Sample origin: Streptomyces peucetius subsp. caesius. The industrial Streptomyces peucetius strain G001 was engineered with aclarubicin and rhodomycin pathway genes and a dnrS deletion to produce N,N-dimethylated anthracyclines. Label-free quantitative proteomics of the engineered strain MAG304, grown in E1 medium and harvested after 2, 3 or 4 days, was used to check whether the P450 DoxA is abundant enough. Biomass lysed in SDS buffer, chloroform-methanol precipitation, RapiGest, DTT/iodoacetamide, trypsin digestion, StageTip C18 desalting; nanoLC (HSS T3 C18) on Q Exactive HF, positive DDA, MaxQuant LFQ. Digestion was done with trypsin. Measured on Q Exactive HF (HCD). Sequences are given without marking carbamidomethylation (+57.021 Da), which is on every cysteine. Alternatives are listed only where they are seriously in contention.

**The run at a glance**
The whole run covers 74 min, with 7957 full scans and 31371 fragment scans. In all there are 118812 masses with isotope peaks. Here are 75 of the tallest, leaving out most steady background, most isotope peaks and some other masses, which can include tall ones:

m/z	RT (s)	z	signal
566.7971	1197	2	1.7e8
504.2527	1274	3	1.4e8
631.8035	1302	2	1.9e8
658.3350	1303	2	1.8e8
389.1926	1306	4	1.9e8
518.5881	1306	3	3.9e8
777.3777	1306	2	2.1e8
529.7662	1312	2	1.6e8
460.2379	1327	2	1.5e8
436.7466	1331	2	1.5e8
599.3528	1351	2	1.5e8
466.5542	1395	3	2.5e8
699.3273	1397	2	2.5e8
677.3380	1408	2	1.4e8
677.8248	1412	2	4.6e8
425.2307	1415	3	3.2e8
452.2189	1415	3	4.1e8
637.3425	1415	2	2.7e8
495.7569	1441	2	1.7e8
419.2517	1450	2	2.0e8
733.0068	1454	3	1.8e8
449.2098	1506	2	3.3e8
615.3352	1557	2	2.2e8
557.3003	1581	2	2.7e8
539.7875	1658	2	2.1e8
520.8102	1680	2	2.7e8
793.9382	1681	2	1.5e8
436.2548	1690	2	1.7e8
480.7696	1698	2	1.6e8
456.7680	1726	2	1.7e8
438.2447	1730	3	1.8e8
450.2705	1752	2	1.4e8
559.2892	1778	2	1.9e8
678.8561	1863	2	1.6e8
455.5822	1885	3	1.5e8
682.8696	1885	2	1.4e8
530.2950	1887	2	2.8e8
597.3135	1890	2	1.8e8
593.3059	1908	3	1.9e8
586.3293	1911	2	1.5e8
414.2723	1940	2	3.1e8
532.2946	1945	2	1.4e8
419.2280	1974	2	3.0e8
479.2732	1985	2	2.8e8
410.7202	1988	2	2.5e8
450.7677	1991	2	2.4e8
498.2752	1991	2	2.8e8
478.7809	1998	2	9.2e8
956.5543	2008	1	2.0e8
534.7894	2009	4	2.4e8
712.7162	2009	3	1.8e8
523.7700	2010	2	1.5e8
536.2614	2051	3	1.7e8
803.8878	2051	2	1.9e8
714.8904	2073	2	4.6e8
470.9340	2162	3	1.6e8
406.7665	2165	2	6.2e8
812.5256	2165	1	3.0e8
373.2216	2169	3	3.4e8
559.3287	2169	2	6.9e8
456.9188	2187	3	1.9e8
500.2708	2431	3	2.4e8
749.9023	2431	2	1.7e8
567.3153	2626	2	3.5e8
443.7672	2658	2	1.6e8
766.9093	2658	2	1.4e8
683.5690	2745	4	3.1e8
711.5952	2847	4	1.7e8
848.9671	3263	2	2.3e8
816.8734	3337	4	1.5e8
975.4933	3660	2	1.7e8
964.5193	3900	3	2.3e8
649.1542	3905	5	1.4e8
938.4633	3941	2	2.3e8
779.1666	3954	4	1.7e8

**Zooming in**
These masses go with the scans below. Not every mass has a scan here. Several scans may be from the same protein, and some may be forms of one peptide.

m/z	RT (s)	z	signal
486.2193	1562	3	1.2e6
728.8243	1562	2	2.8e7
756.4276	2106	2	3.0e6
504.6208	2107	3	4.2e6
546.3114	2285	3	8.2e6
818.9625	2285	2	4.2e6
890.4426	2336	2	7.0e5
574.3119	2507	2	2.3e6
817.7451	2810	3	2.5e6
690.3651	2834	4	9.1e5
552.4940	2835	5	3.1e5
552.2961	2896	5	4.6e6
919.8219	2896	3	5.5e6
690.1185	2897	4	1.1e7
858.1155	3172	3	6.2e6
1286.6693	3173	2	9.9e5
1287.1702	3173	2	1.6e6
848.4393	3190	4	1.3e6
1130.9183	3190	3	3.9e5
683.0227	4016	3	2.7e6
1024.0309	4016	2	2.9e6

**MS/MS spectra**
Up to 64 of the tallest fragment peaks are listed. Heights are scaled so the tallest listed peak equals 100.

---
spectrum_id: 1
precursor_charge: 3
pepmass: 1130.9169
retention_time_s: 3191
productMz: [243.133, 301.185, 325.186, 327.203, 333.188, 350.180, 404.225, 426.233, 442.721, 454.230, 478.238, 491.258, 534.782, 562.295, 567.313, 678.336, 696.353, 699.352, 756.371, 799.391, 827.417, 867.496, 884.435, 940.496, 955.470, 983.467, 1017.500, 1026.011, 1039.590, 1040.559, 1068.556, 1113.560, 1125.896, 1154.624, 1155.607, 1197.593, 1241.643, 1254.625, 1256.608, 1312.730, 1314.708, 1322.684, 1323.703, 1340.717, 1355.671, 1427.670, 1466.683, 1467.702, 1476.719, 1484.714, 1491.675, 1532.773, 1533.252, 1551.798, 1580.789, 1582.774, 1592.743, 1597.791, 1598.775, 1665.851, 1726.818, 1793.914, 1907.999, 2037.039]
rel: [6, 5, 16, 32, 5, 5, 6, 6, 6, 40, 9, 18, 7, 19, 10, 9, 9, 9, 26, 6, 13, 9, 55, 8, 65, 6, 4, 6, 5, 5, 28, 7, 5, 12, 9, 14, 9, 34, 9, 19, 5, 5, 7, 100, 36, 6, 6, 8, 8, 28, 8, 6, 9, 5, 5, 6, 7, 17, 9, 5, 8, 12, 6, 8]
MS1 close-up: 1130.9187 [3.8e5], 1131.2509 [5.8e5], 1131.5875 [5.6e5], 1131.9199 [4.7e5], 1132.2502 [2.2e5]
Sequence: NLVLTDGARVDSVPNLEIETGEIAGAGHASATGR [99%]
Protein: Fe-S cluster assembly protein SufD (sufD, A0ABY6I6X3)
Fragment assignments:
| m/z | ion |
|---|---|
| 333.188 | y3 |
| 404.225 | y4 |
| 491.258 | y5 |
| 562.295 | y6 |
| 699.352 | y7 |
| 350.180 | y7^2 |
| 756.371 | y8 |
| 827.417 | y9 |
| 884.435 | y10 |
| 442.721 | y10^2 |
| 955.470 | y11 |
| 478.238 | y11^2 |
| 1068.556 | y12 |
| 534.782 | y12^2 |
| 1197.593 | y13 |
| 1254.625 | y14 |
| 1355.671 | y15 |
| 678.336 | y15^2 |
| 1484.714 | y16 |
| 1597.791 | y17 |
| 799.391 | y17^2 |
| 1726.818 | y18 |
| 1026.011 | y21^2 |
| 1532.773 | y31^2 |
| 327.203 | b3 |
| 1039.590 | b10 |
| 1154.624 | b11 |
| 1241.643 | b12 |
| 1340.717 | b13 |
| 1551.798 | b15 |
| 1466.683 | y16-H2O |
| 1017.500 | y21-NH3^2 |
| 696.353 | b7-NH3 |
| 1323.703 | b13-NH3 |
| 1312.730 | a13 |
| 243.133 | int(LE) |
| 325.186 | int(PNL) |
| 454.230 | int(PNLE) |
| 567.313 | int(PNLEI) |

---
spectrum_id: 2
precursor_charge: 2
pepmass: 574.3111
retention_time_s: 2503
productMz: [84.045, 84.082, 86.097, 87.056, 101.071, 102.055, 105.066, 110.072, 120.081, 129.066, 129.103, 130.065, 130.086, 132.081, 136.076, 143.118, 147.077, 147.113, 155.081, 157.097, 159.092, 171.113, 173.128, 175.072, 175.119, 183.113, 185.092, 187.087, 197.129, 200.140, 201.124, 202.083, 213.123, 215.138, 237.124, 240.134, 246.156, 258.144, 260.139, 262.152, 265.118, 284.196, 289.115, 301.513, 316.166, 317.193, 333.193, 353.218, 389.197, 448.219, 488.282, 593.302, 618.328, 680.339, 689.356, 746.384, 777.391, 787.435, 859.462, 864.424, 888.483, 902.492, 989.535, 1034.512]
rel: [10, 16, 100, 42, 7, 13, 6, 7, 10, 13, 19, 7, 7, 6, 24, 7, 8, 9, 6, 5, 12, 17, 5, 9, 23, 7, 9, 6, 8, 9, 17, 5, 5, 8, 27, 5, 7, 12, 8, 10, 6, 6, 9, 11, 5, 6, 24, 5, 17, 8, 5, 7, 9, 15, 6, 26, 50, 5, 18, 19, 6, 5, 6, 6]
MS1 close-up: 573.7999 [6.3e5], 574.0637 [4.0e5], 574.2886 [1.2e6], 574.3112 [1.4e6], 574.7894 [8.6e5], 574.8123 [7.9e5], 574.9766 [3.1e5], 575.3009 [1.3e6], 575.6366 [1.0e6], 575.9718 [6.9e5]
Sequence: LGLSPSFEAAR [99%]
Fragment assignments:
| m/z | ion |
|---|---|
| 175.119 | y1 |
| 246.156 | y2 |
| 317.193 | y3 |
| 593.302 | y5 |
| 680.339 | y6 |
| 777.391 | y7 |
| 389.197 | y7^2 |
| 864.424 | y8 |
| 1034.512 | y10 |
| 171.113 | b2 |
| 284.196 | b3 |
| 353.218 | b4-H2O |
| 143.118 | a2 |
| 240.134 | int(GLS-H2O) |
| 258.144 | int(GLS) |
| 84.045 | immonium E-H2O |
| 86.097 | immonium L/I |
| 102.055 | immonium E |
| 120.081 | immonium F |
Likely also present: SSNLGAGLDWK (2+), giving y1 147.113, b2 175.072, b3 289.115, y2 333.193, y3 448.219, y5 618.328, y7 746.384, y8 859.462

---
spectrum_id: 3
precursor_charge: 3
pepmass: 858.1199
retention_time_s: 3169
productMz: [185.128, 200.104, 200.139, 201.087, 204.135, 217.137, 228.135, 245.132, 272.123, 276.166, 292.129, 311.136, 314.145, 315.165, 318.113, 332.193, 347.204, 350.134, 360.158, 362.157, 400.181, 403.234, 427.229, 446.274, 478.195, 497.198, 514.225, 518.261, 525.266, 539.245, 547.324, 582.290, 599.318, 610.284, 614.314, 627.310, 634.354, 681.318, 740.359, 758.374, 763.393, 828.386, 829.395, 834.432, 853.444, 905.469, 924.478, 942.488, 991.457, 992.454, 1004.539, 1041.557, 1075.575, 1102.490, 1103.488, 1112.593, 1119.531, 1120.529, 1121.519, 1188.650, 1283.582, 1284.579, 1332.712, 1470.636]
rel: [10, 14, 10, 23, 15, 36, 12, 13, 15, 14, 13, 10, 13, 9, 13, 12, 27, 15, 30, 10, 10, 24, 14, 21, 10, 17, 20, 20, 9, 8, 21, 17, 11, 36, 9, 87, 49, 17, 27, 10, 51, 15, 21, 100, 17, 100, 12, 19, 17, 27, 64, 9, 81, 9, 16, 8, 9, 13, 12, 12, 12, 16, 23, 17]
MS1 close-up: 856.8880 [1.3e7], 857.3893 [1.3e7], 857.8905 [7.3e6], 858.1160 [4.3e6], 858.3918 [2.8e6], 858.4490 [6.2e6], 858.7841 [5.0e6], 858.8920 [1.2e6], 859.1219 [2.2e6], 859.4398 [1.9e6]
Sequence: AEAQNIPVGSTTAGSIAVAAESTVATR [90%]
Protein: Fe-S cluster assembly protein SufD (sufD, A0ABY6I6X3)
Fragment assignments:
| m/z | ion |
|---|---|
| 276.166 | y2 |
| 347.204 | y3 |
| 446.274 | y4 |
| 547.324 | y5 |
| 634.354 | y6 |
| 763.393 | y7 |
| 834.432 | y8 |
| 905.469 | y9 |
| 1004.539 | y10 |
| 1075.575 | y11 |
| 1188.650 | y12 |
| 1332.712 | y14 |
| 201.087 | b2 |
| 272.123 | b3 |
| 400.181 | b4 |
| 514.225 | b5 |
| 627.310 | b6 |
| 497.198 | b5-NH3 |
| 610.284 | b6-NH3 |
| 599.318 | a6 |
| 185.128 | int(IA) |
| 200.104 | int(AQ) |
| 200.139 | int(NI-CO) |
| 228.135 | int(NI) |
| 314.145 | int(AQN) |
| 427.229 | int(AQNI) |
Likely also present: LMDAYQYFYDAQGK (2+), giving y2 204.135, b2 245.132, y3 332.193, b3 360.158, y6 681.318, y7 828.386, y8 991.457

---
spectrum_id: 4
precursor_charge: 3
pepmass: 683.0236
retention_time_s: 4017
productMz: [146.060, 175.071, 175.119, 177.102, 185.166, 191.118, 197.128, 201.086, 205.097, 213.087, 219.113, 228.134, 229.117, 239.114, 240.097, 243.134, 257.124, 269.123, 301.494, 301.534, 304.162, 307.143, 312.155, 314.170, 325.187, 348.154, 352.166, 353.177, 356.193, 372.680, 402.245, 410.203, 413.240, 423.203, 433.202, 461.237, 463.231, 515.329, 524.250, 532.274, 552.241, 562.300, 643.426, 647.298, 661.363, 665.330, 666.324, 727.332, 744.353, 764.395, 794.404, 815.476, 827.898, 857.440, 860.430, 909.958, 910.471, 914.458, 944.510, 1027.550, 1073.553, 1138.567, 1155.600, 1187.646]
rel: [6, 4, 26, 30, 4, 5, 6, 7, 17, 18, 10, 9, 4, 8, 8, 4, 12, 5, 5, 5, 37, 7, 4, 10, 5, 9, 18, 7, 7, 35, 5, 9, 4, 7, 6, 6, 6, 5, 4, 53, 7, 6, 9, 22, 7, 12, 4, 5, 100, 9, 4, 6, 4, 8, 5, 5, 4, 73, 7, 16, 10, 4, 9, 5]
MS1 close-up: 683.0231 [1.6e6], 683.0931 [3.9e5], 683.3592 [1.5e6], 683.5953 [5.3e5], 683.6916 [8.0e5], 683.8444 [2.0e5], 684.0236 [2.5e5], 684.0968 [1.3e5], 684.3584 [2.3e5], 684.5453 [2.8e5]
Sequence: GFFAELVQQIGLPDVEER [99%]
Protein: Fe-S cluster assembly protein SufD (sufD, A0ABY6I6X3)
Fragment assignments:
| m/z | ion |
|---|---|
| 175.119 | y1 |
| 304.162 | y2 |
| 433.202 | y3 |
| 532.274 | y4 |
| 647.298 | y5 |
| 744.353 | y6 |
| 372.680 | y6^2 |
| 857.440 | y7 |
| 914.458 | y8 |
| 1027.550 | y9 |
| 1155.600 | y10 |
| 205.097 | b2 |
| 352.166 | b3 |
| 423.203 | b4 |
| 552.241 | b5 |
| 665.330 | b6 |
| 764.395 | b7 |
| 727.332 | y6-NH3 |
| 1138.567 | y10-NH3 |
| 177.102 | a2 |
| 524.250 | a5 |
| 191.118 | int(FA-CO) |
| 201.086 | int(AE) |
| 213.087 | int(PD) |
| 219.113 | int(FA) |
| 228.134 | int(VQ) |
| 229.117 | int(VE) |
| 243.134 | int(EL) |
| 257.124 | int(QQ) |
| 312.155 | int(PDV) |
| 314.170 | int(AEL) |
| 348.154 | int(FAE) |
| 356.193 | int(VQQ) |
| 413.240 | int(AELV) |
| 461.237 | int(FAEL) |
Likely also present: DSFPDLHVVVEDWIEEGDKIVQR (4+), giving y3 402.245, y4 515.329, y5 643.426, y7 815.476, y8 944.510, y9 1073.553

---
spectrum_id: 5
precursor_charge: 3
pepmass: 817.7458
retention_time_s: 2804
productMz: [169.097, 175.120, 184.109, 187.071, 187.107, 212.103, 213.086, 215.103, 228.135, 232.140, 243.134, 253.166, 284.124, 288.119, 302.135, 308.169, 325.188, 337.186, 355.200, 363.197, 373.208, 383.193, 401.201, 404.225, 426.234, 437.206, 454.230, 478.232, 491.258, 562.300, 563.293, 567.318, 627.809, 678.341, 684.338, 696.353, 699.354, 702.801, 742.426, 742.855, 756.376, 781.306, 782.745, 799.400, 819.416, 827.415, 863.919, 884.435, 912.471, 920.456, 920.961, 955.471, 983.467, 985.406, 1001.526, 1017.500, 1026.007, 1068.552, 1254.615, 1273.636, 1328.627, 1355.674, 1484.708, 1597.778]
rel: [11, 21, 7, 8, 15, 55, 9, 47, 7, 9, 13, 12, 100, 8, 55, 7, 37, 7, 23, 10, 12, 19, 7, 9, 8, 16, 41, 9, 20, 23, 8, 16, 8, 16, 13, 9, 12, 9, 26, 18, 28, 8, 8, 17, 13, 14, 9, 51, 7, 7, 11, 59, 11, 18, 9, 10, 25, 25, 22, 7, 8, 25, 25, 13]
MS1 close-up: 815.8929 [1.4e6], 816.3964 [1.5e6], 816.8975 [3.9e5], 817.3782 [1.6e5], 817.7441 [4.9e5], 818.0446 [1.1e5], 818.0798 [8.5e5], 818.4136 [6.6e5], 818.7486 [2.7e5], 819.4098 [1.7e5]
Compared with scan 1, this peptide measures about 939.51 Da lighter. The peaks in common include that scan's y11^2, y12, y15, y15^2, y16, y17, y17^2 and y21^2. Shifted by that mass: scan 1's b12 to 302.135 (b3 here), b13 to 401.201 (b4 here).
Sequence: VDSVPNLEIETGEIAGAGHASATGR [99%]
Protein: Fe-S cluster assembly protein SufD (sufD, A0ABY6I6X3)
Fragment assignments:
| m/z | ion |
|---|---|
| 175.120 | y1 |
| 232.140 | y2 |
| 404.225 | y4 |
| 491.258 | y5 |
| 562.300 | y6 |
| 699.354 | y7 |
| 756.376 | y8 |
| 827.415 | y9 |
| 884.435 | y10 |
| 955.471 | y11 |
| 478.232 | y11^2 |
| 1068.552 | y12 |
| 627.809 | y14^2 |
| 1355.674 | y15 |
| 678.341 | y15^2 |
| 1484.708 | y16 |
| 742.855 | y16^2 |
| 1597.778 | y17 |
| 799.400 | y17^2 |
| 863.919 | y18^2 |
| 920.456 | y19^2 |
| 1026.007 | y21^2 |
| 215.103 | b2 |
| 302.135 | b3 |
| 401.201 | b4 |
| 1254.615 | b12 |
| 1017.500 | y21-NH3^2 |
| 284.124 | b3-H2O |
| 383.193 | b4-H2O |
| 187.107 | a2 |
| 373.208 | a4 |
| 184.109 | int(PN-CO) |
| 187.071 | int(GE) |
| 212.103 | int(PN) |
| 228.135 | int(NL) |
| 243.134 | int(LE) |
| 288.119 | int(ETG) |
| 325.188 | int(PNL) |
| 454.230 | int(PNLE) |
| 567.318 | int(PNLEI) |
| 696.353 | int(PNLEIE) |
| 920.961 | y19^2+i |

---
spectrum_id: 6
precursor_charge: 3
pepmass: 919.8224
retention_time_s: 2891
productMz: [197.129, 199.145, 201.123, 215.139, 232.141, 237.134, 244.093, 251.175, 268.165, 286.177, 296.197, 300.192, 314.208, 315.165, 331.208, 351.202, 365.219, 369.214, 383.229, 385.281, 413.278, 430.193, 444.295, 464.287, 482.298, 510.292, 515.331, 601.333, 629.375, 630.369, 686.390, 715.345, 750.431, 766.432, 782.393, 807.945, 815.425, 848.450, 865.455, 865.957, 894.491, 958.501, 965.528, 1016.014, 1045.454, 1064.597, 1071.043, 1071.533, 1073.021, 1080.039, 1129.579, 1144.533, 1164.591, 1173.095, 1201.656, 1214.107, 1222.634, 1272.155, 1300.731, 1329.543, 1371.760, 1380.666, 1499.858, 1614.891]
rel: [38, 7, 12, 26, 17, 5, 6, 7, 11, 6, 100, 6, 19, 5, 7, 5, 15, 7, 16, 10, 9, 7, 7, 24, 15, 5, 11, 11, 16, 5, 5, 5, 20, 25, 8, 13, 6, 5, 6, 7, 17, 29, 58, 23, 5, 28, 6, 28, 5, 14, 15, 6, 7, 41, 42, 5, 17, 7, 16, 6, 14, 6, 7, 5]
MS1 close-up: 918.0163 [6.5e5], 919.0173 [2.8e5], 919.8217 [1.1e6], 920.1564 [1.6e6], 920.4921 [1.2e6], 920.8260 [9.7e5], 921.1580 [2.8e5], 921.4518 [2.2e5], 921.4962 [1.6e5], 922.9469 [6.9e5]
Sequence: LTVVSVQDWDDKAVHVAQHNALVGR [99%]
Protein: Fe-S cluster assembly protein SufD (sufD, A0ABY6I6X3)
Fragment assignments:
| m/z | ion |
|---|---|
| 232.141 | y2 |
| 331.208 | y3 |
| 444.295 | y4 |
| 515.331 | y5 |
| 629.375 | y6 |
| 766.432 | y7 |
| 894.491 | y8 |
| 965.528 | y9 |
| 1064.597 | y10 |
| 1201.656 | y11 |
| 601.333 | y11^2 |
| 1300.731 | y12 |
| 1371.760 | y13 |
| 686.390 | y13^2 |
| 1499.858 | y14 |
| 750.431 | y14^2 |
| 1614.891 | y15 |
| 807.945 | y15^2 |
| 865.455 | y16^2 |
| 958.501 | y17^2 |
| 1016.014 | y18^2 |
| 1080.039 | y19^2 |
| 1129.579 | y20^2 |
| 1173.095 | y21^2 |
| 1222.634 | y22^2 |
| 815.425 | y22^3 |
| 1272.155 | y23^2 |
| 215.139 | b2 |
| 314.208 | b3 |
| 413.278 | b4 |
| 1071.043 | y19-H2O^2 |
| 1071.533 | y19-NH3^2 |
| 1164.591 | y21-NH3^2 |
| 197.129 | b2-H2O |
| 296.197 | b3-H2O |
| 482.298 | b5-H2O |
| 385.281 | a4 |
| 199.145 | int(VV) |
| 201.123 | int(TV) |
| 237.134 | int(VH) |
| 244.093 | int(QD) |
| 268.165 | int(VVS-H2O) |
| 286.177 | int(VVS) |
| 300.192 | int(TVV) |
| 315.165 | int(SVQ) |
| 430.193 | int(SVQD) |
| 865.957 | y16^2+i |

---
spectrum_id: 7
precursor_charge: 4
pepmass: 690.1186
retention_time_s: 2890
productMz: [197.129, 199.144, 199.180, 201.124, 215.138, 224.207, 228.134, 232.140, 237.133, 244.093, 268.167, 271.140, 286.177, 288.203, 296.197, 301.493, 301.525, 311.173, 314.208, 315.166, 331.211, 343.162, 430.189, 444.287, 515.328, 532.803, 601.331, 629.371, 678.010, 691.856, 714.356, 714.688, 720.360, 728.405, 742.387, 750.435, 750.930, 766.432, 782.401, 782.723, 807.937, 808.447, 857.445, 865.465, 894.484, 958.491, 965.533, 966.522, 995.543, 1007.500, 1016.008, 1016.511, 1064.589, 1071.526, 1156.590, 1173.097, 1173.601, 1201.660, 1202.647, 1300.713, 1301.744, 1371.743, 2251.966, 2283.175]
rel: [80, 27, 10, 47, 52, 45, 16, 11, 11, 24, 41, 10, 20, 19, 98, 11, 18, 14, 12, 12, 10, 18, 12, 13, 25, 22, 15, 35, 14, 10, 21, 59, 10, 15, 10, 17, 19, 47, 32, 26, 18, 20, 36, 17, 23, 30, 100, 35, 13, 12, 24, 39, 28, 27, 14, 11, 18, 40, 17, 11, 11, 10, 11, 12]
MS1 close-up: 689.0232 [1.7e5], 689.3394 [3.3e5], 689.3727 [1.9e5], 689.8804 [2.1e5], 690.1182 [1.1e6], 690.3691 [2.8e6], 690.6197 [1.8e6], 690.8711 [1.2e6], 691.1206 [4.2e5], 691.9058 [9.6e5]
Same neutral mass as scan 6, at another charge and at about the same time. Shared peaks include that scan's y12, y13, y14^2, y15^2, y16^2, y17^2, y18^2 and y21^2.
Sequence: LTVVSVQDWDDKAVHVAQHNALVGR [99%]
Protein: Fe-S cluster assembly protein SufD (sufD, A0ABY6I6X3)
Fragment assignments:
| m/z | ion |
|---|---|
| 232.140 | y2 |
| 331.211 | y3 |
| 444.287 | y4 |
| 515.328 | y5 |
| 629.371 | y6 |
| 766.432 | y7 |
| 894.484 | y8 |
| 965.533 | y9 |
| 1064.589 | y10 |
| 532.803 | y10^2 |
| 1201.660 | y11 |
| 601.331 | y11^2 |
| 1300.713 | y12 |
| 1371.743 | y13 |
| 750.435 | y14^2 |
| 807.937 | y15^2 |
| 865.465 | y16^2 |
| 958.491 | y17^2 |
| 1016.008 | y18^2 |
| 720.360 | y19^3 |
| 1173.097 | y21^2 |
| 782.401 | y21^3 |
| 215.138 | b2 |
| 314.208 | b3 |
| 1007.500 | y18-NH3^2 |
| 1071.526 | y19-NH3^2 |
| 197.129 | b2-H2O |
| 296.197 | b3-H2O |
| 199.144 | int(VV) |
| 201.124 | int(TV) |
| 228.134 | int(VQ) |
| 237.133 | int(VH) |
| 244.093 | int(QD) |
| 268.167 | int(VVS-H2O) |
| 286.177 | int(VVS) |
| 315.166 | int(SVQ) |
| 343.162 | int(VQD) |
| 750.930 | y14^2+i |
| 1016.511 | y18^2+i |
| 1173.601 | y21^2+i |

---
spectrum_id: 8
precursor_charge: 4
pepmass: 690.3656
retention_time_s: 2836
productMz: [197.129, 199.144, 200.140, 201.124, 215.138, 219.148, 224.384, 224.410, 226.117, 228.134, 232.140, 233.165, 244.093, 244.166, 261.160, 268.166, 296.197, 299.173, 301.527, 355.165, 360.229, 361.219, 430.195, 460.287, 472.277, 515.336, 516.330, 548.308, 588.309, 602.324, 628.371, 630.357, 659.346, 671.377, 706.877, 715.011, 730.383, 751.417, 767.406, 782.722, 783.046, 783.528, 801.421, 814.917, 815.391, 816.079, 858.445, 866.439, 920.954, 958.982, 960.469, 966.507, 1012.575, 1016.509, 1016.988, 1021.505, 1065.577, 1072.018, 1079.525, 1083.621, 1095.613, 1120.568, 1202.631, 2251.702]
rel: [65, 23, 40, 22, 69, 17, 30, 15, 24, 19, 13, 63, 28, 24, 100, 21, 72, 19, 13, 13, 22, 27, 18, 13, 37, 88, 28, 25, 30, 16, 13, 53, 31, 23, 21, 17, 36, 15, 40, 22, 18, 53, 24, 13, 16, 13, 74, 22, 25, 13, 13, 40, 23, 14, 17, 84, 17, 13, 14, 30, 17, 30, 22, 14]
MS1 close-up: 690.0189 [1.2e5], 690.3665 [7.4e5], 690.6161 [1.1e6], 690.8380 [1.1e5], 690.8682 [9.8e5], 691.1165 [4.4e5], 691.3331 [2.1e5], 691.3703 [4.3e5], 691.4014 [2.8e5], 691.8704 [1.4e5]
Relative to scan 6, the neutral mass is about 0.99 Da heavier. Recurring here: that scan's b2, y2 and y5. Shifted by that mass: that scan's y6 to 630.357, y7 to 767.406, y9 to 966.507, y10 to 1065.577, y11 to 1202.631.
Sequence: LTVVSVQDWDDKAVHVAQHN(+0.98)ALVGR [90%]
Protein: Fe-S cluster assembly protein SufD (sufD, A0ABY6I6X3)
Fragment assignments:
| m/z | ion |
|---|---|
| 232.140 | y2 |
| 515.336 | y5 |
| 630.357 | y6 |
| 767.406 | y7 |
| 966.507 | y9 |
| 1065.577 | y10 |
| 1202.631 | y11 |
| 958.982 | y17^2 |
| 1016.509 | y18^2 |
| 782.722 | y21^3 |
| 215.138 | b2 |
| 1072.018 | y19-NH3^2 |
| 197.129 | b2-H2O |
| 296.197 | b3-H2O |
| 299.173 | int(VAQ) |
| 430.195 | int(SVQD) |

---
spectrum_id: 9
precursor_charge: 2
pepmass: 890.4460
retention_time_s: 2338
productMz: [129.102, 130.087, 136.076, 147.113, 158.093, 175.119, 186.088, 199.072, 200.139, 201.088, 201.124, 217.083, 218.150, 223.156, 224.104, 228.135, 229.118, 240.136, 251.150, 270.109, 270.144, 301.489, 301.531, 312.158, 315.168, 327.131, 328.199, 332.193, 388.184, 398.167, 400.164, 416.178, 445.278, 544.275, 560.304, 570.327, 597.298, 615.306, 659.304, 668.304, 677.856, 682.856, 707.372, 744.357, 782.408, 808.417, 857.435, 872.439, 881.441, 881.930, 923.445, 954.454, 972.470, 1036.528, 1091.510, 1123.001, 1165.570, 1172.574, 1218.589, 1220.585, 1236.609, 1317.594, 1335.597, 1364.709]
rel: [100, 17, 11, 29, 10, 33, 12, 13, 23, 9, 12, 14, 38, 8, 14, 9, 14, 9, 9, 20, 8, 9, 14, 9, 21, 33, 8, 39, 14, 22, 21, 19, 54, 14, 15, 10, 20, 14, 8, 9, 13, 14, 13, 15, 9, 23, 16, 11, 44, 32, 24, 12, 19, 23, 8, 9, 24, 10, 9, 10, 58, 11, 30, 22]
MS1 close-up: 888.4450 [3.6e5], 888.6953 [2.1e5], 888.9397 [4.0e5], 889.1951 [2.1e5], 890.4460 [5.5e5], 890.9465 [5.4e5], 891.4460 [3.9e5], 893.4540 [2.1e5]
Sequence: ESAGAKAEIDTFDLNAK [99%]
Fragment assignments:
| m/z | ion |
|---|---|
| 147.113 | y1 |
| 218.150 | y2 |
| 332.193 | y3 |
| 445.278 | y4 |
| 560.304 | y5 |
| 707.372 | y6 |
| 808.417 | y7 |
| 923.445 | y8 |
| 1036.528 | y9 |
| 1165.570 | y10 |
| 1236.609 | y11 |
| 1364.709 | y12 |
| 682.856 | y12^2 |
| 782.408 | y15^2 |
| 217.083 | b2 |
| 416.178 | b5 |
| 544.275 | b6 |
| 615.306 | b7 |
| 744.357 | b8 |
| 857.435 | b9 |
| 972.470 | b10 |
| 1220.585 | b12 |
| 1335.597 | b13 |
| 668.304 | b13^2 |
| 129.102 | y1-H2O |
| 130.087 | y1-NH3 |
| 200.139 | y2-H2O |
| 201.124 | y2-NH3 |
| 315.168 | y3-NH3 |
| 1218.589 | y11-H2O |
| 199.072 | b2-H2O |
| 270.109 | b3-H2O |
| 327.131 | b4-H2O |
| 398.167 | b5-H2O |
| 597.298 | b7-H2O |
| 954.454 | b10-H2O |
| 1317.594 | b13-H2O |
| 659.304 | b13-H2O^2 |
| 388.184 | a5 |
| 881.441 | prec-H2O^2 |
| 881.930 | prec-NH3^2 |
| 158.093 | int(NA-CO) |
| 186.088 | int(NA) |
| 201.088 | int(AE) |
| 228.135 | int(LN) |
| 229.118 | int(ID) |
| 328.199 | int(AGAK) |

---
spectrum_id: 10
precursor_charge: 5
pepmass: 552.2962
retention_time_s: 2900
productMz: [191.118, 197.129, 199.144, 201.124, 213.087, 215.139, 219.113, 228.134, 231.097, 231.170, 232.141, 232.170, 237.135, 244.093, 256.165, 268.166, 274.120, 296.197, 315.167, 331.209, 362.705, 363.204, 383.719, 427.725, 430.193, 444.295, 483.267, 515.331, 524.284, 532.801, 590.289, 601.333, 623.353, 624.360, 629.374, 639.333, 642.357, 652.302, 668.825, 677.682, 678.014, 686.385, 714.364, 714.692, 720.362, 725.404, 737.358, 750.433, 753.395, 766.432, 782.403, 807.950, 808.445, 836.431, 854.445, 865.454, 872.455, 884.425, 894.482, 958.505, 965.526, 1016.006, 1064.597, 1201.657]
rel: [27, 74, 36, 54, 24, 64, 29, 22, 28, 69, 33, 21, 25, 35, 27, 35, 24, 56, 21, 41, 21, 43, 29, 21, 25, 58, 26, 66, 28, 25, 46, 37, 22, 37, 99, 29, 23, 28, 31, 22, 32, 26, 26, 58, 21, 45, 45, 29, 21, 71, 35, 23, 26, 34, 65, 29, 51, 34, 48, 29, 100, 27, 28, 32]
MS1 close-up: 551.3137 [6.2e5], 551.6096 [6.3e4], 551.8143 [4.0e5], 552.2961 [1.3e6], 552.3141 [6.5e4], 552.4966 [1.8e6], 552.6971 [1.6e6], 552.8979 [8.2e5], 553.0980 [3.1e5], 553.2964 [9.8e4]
Same neutral mass as scan 7, at another charge and at about the same time. Shared peaks include scan 7's y11^2, y14^2, y15^2, y16^2, y17^2, y18^2, y19^3 and y21^3.
Sequence: LTVVSVQDWDDKAVHVAQHNALVGR [99%]
Protein: Fe-S cluster assembly protein SufD (sufD, A0ABY6I6X3)
Fragment assignments:
| m/z | ion |
|---|---|
| 232.141 | y2 |
| 331.209 | y3 |
| 444.295 | y4 |
| 515.331 | y5 |
| 629.374 | y6 |
| 766.432 | y7 |
| 383.719 | y7^2 |
| 894.482 | y8 |
| 965.526 | y9 |
| 483.267 | y9^2 |
| 1064.597 | y10 |
| 532.801 | y10^2 |
| 1201.657 | y11 |
| 601.333 | y11^2 |
| 686.385 | y13^2 |
| 750.433 | y14^2 |
| 807.950 | y15^2 |
| 865.454 | y16^2 |
| 958.505 | y17^2 |
| 639.333 | y17^3 |
| 1016.006 | y18^2 |
| 677.682 | y18^3 |
| 720.362 | y19^3 |
| 753.395 | y20^3 |
| 782.403 | y21^3 |
| 215.139 | b2 |
| 524.284 | y10-NH3^2 |
| 642.357 | y12-NH3^2 |
| 197.129 | b2-H2O |
| 296.197 | b3-H2O |
| 199.144 | int(VV) |
| 201.124 | int(TV) |
| 228.134 | int(VQ) |
| 237.135 | int(VH) |
| 244.093 | int(QD) |
| 315.167 | int(SVQ) |
| 430.193 | int(SVQD) |
| 678.014 | y18^3+i |
| 808.445 | y15^2+i |

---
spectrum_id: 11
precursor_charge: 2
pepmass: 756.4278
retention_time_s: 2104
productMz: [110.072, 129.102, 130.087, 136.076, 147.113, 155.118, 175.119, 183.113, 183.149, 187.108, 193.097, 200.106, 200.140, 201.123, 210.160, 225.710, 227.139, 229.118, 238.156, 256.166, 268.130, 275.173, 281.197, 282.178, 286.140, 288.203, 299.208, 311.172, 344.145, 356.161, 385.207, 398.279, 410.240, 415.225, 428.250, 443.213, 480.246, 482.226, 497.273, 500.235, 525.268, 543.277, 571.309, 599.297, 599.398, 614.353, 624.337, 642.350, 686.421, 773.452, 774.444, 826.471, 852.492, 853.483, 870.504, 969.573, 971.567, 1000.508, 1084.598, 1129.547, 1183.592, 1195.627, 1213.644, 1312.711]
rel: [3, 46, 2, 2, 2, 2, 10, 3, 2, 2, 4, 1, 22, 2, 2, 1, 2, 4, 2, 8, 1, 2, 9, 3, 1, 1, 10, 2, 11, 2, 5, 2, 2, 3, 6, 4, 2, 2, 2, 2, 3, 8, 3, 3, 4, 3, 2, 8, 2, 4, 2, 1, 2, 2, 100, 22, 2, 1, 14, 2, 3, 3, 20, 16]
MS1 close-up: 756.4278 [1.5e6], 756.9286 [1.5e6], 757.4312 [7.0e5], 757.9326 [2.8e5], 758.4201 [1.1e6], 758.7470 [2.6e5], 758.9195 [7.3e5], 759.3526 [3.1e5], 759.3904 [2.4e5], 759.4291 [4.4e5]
Sequence: AKVEDVPSSPTLIR [99%]
Protein: Two-component system response regulator AfsQ1 (afsQ1, A0ABY6IHY3)
Fragment assignments:
| m/z | ion |
|---|---|
| 175.119 | y1 |
| 288.203 | y2 |
| 686.421 | y6 |
| 773.452 | y7 |
| 870.504 | y8 |
| 969.573 | y9 |
| 1084.598 | y10 |
| 1213.644 | y11 |
| 1312.711 | y12 |
| 200.140 | b2 |
| 299.208 | b3 |
| 428.250 | b4 |
| 543.277 | b5 |
| 642.350 | b6 |
| 852.492 | y8-H2O |
| 853.483 | y8-NH3 |
| 1195.627 | y11-H2O |
| 183.113 | b2-NH3 |
| 281.197 | b3-H2O |
| 282.178 | b3-NH3 |
| 410.240 | b4-H2O |
| 525.268 | b5-H2O |
| 624.337 | b6-H2O |
| 614.353 | a6 |
| 201.123 | int(VE-CO) |
| 229.118 | int(VE) |
| 268.130 | int(SPT-H2O) |
| 286.140 | int(SPT) |
| 344.145 | int(VED) |
| 443.213 | int(VEDV) |

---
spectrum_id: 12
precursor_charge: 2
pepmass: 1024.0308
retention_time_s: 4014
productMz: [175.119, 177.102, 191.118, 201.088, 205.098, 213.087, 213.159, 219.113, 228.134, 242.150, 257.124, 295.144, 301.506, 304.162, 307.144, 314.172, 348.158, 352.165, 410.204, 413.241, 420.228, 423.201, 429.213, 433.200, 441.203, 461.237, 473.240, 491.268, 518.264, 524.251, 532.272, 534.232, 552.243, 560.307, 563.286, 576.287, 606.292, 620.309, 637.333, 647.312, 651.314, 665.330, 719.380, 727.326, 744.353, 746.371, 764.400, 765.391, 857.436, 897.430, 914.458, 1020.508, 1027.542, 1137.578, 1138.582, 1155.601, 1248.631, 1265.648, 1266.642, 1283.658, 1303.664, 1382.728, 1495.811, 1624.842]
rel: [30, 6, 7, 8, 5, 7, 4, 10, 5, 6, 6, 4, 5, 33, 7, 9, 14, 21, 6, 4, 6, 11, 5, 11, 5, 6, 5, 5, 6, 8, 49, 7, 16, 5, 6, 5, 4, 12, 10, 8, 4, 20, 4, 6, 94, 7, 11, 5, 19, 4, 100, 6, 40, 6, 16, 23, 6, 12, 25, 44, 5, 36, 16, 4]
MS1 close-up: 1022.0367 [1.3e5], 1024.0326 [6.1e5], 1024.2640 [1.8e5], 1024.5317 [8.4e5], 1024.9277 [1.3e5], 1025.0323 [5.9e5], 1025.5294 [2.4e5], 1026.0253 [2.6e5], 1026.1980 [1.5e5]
Same neutral mass as scan 4, at another charge and at about the same time. Recurring here: that scan's y2, y3, y4, y6, y7, y8, y9 and y10.
Sequence: GFFAELVQQIGLPDVEER [99%]
Protein: Fe-S cluster assembly protein SufD (sufD, A0ABY6I6X3)
Fragment assignments:
| m/z | ion |
|---|---|
| 175.119 | y1 |
| 304.162 | y2 |
| 433.200 | y3 |
| 532.272 | y4 |
| 744.353 | y6 |
| 857.436 | y7 |
| 914.458 | y8 |
| 1027.542 | y9 |
| 1155.601 | y10 |
| 1283.658 | y11 |
| 1382.728 | y12 |
| 1495.811 | y13 |
| 1624.842 | y14 |
| 205.098 | b2 |
| 352.165 | b3 |
| 423.201 | b4 |
| 552.243 | b5 |
| 665.330 | b6 |
| 764.400 | b7 |
| 1020.508 | b9 |
| 727.326 | y6-NH3 |
| 897.430 | y8-NH3 |
| 1138.582 | y10-NH3 |
| 1265.648 | y11-H2O |
| 1266.642 | y11-NH3 |
| 534.232 | b5-H2O |
| 177.102 | a2 |
| 524.251 | a5 |
| 637.333 | a6 |
| 191.118 | int(FA-CO) |
| 201.088 | int(AE) |
| 213.087 | int(PD) |
| 213.159 | int(LV) |
| 219.113 | int(FA) |
| 228.134 | int(VQ) |
| 242.150 | int(QI) |
| 257.124 | int(QQ) |
| 295.144 | int(FF) |
| 314.172 | int(AEL) |
| 348.158 | int(FAE) |
| 413.241 | int(AELV) |
| 461.237 | int(FAEL) |

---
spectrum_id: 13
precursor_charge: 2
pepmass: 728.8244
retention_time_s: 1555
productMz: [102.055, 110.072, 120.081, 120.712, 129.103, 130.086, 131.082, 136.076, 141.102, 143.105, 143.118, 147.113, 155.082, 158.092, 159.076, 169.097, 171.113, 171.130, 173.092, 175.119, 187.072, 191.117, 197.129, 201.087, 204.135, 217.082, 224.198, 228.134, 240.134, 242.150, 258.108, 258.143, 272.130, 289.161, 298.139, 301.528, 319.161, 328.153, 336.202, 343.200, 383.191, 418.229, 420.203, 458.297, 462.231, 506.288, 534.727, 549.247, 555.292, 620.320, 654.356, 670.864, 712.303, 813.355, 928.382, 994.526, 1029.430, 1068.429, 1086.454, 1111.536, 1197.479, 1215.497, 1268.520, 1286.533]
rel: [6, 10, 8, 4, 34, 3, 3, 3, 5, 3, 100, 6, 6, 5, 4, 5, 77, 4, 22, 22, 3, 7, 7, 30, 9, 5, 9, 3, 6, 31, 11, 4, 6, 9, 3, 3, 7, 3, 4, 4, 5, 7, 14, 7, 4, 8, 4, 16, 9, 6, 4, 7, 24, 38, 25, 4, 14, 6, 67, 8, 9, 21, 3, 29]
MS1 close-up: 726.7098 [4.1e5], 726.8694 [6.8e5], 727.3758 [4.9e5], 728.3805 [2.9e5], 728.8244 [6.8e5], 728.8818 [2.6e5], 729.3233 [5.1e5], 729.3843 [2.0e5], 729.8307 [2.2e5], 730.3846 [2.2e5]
Sequence: AVAEGTDTYEMNR [99%]
Protein: Fe-S cluster assembly protein SufD (sufD, A0ABY6I6X3)
Fragment assignments:
| m/z | ion |
|---|---|
| 175.119 | y1 |
| 289.161 | y2 |
| 420.203 | y3 |
| 549.247 | y4 |
| 712.303 | y5 |
| 813.355 | y6 |
| 928.382 | y7 |
| 1029.430 | y8 |
| 1086.454 | y9 |
| 1215.497 | y10 |
| 1286.533 | y11 |
| 171.113 | b2 |
| 242.150 | b3 |
| 158.092 | y1-NH3 |
| 534.727 | y9-H2O^2 |
| 1197.479 | y10-H2O |
| 1268.520 | y11-H2O |
| 143.118 | a2 |
| 131.082 | int(GT-CO) |
| 159.076 | int(GT) |
| 173.092 | int(AE-CO) |
| 187.072 | int(EG) |
| 201.087 | int(AE) |
| 217.082 | int(TD) |
| 258.108 | int(AEG) |
| 102.055 | immonium E |
| 136.076 | immonium Y |

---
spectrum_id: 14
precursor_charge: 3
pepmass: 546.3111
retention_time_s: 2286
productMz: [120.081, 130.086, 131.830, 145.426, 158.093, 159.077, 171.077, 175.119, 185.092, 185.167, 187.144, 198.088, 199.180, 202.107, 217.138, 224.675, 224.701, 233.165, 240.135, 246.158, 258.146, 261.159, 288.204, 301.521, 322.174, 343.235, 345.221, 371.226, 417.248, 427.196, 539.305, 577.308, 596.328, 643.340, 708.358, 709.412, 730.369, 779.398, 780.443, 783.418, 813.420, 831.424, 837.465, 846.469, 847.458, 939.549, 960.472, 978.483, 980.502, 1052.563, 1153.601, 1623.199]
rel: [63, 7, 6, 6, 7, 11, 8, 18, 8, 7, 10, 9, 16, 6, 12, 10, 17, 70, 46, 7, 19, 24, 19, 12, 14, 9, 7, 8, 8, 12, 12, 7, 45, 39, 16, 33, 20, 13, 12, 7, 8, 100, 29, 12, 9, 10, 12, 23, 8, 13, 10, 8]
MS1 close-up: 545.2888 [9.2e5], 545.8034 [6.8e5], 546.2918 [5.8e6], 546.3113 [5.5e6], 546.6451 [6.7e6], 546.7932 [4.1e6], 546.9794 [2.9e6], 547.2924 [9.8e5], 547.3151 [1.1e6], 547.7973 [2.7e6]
Sequence: GTVLITGGTGALGGHVAR [99%]
Fragment assignments:
| m/z | ion |
|---|---|
| 175.119 | y1 |
| 246.158 | y2 |
| 345.221 | y3 |
| 539.305 | y5 |
| 596.328 | y6 |
| 709.412 | y7 |
| 780.443 | y8 |
| 837.465 | y9 |
| 1052.563 | y12 |
| 1153.601 | y13 |
| 577.308 | y13^2 |
| 159.077 | b2 |
| 258.146 | b3 |
| 371.226 | b4 |
| 158.093 | y1-NH3 |
| 240.135 | b3-H2O |
| 343.235 | a4 |

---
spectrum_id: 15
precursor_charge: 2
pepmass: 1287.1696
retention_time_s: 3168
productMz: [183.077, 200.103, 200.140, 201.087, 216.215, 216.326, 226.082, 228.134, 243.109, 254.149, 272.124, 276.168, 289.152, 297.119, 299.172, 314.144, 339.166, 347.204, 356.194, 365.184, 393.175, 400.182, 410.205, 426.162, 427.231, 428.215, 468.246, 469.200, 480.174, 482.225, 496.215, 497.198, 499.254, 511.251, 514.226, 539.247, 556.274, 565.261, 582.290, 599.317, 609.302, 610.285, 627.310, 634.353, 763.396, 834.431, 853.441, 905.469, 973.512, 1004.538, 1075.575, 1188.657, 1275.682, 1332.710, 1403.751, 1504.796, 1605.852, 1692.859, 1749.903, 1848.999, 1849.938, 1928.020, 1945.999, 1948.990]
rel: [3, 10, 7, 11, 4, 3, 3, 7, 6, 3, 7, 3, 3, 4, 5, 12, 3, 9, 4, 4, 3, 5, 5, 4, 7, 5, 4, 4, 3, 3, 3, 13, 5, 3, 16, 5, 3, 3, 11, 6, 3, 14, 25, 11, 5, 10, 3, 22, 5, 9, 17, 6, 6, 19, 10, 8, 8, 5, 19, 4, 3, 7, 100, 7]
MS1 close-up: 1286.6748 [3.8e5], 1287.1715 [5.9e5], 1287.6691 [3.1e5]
Sequence: AEAQNIPVGSTTAGSIAVAAESTVATR via the M+1 peak [99%]
Protein: Fe-S cluster assembly protein SufD (sufD, A0ABY6I6X3)
Fragment assignments:
| m/z | ion |
|---|---|
| 276.168 | y2 |
| 347.204 | y3 |
| 634.353 | y6 |
| 763.396 | y7 |
| 834.431 | y8 |
| 905.469 | y9 |
| 1004.538 | y10 |
| 1075.575 | y11 |
| 1188.657 | y12 |
| 1275.682 | y13 |
| 1332.710 | y14 |
| 1403.751 | y15 |
| 1504.796 | y16 |
| 1605.852 | y17 |
| 1749.903 | y19 |
| 973.512 | y21^2 |
| 201.087 | b2 |
| 272.124 | b3 |
| 400.182 | b4 |
| 514.226 | b5 |
| 627.310 | b6 |
| 1928.020 | y21-H2O |
| 183.077 | b2-H2O |
| 496.215 | b5-H2O |
| 497.198 | b5-NH3 |
| 609.302 | b6-H2O |
| 610.285 | b6-NH3 |
| 599.317 | a6 |
| 200.103 | int(AQ) |
| 200.140 | int(NI-CO) |
| 228.134 | int(NI) |
| 243.109 | int(QN) |
| 254.149 | int(PVG) |
| 314.144 | int(AQN) |
| 356.194 | int(QNI) |
| 427.231 | int(AQNI) |

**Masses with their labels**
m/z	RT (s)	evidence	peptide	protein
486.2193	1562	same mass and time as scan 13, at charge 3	AVAEGTDTYEMNR	sufD
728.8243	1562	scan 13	AVAEGTDTYEMNR	sufD
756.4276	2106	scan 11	AKVEDVPSSPTLIR	afsQ1
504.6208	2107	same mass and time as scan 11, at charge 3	AKVEDVPSSPTLIR	afsQ1
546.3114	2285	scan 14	GTVLITGGTGALGGHVAR	-
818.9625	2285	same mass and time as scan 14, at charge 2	GTVLITGGTGALGGHVAR	-
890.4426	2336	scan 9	ESAGAKAEIDTFDLNAK	-
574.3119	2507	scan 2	LGLSPSFEAAR	-
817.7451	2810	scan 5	VDSVPNLEIETGEIAGAGHASATGR	sufD
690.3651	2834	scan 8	LTVVSVQDWDDKAVHVAQHN(+0.98)ALVGR	sufD
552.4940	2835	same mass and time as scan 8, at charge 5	LTVVSVQDWDDKAVHVAQHN(+0.98)ALVGR	sufD
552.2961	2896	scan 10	LTVVSVQDWDDKAVHVAQHNALVGR	sufD
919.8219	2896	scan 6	LTVVSVQDWDDKAVHVAQHNALVGR	sufD
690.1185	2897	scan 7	LTVVSVQDWDDKAVHVAQHNALVGR	sufD
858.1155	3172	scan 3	AEAQNIPVGSTTAGSIAVAAESTVATR	sufD
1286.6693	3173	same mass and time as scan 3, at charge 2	AEAQNIPVGSTTAGSIAVAAESTVATR	sufD
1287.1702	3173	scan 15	AEAQNIPVGSTTAGSIAVAAESTVATR via the M+1 peak	sufD
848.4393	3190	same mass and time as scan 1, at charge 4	NLVLTDGARVDSVPNLEIETGEIAGAGHASATGR	sufD
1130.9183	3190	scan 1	NLVLTDGARVDSVPNLEIETGEIAGAGHASATGR	sufD
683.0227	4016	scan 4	GFFAELVQQIGLPDVEER	sufD
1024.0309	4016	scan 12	GFFAELVQQIGLPDVEER	sufD

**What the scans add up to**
- Scans 1, 3, 4, 5, 6, 7, 8, 10, 12, 13 and 15: 6 peptides of Fe-S cluster assembly protein SufD (sufD, A0ABY6I6X3). These scans cover residues 2-28, 182-206, 291-337 and 363-380 of its 398 residues.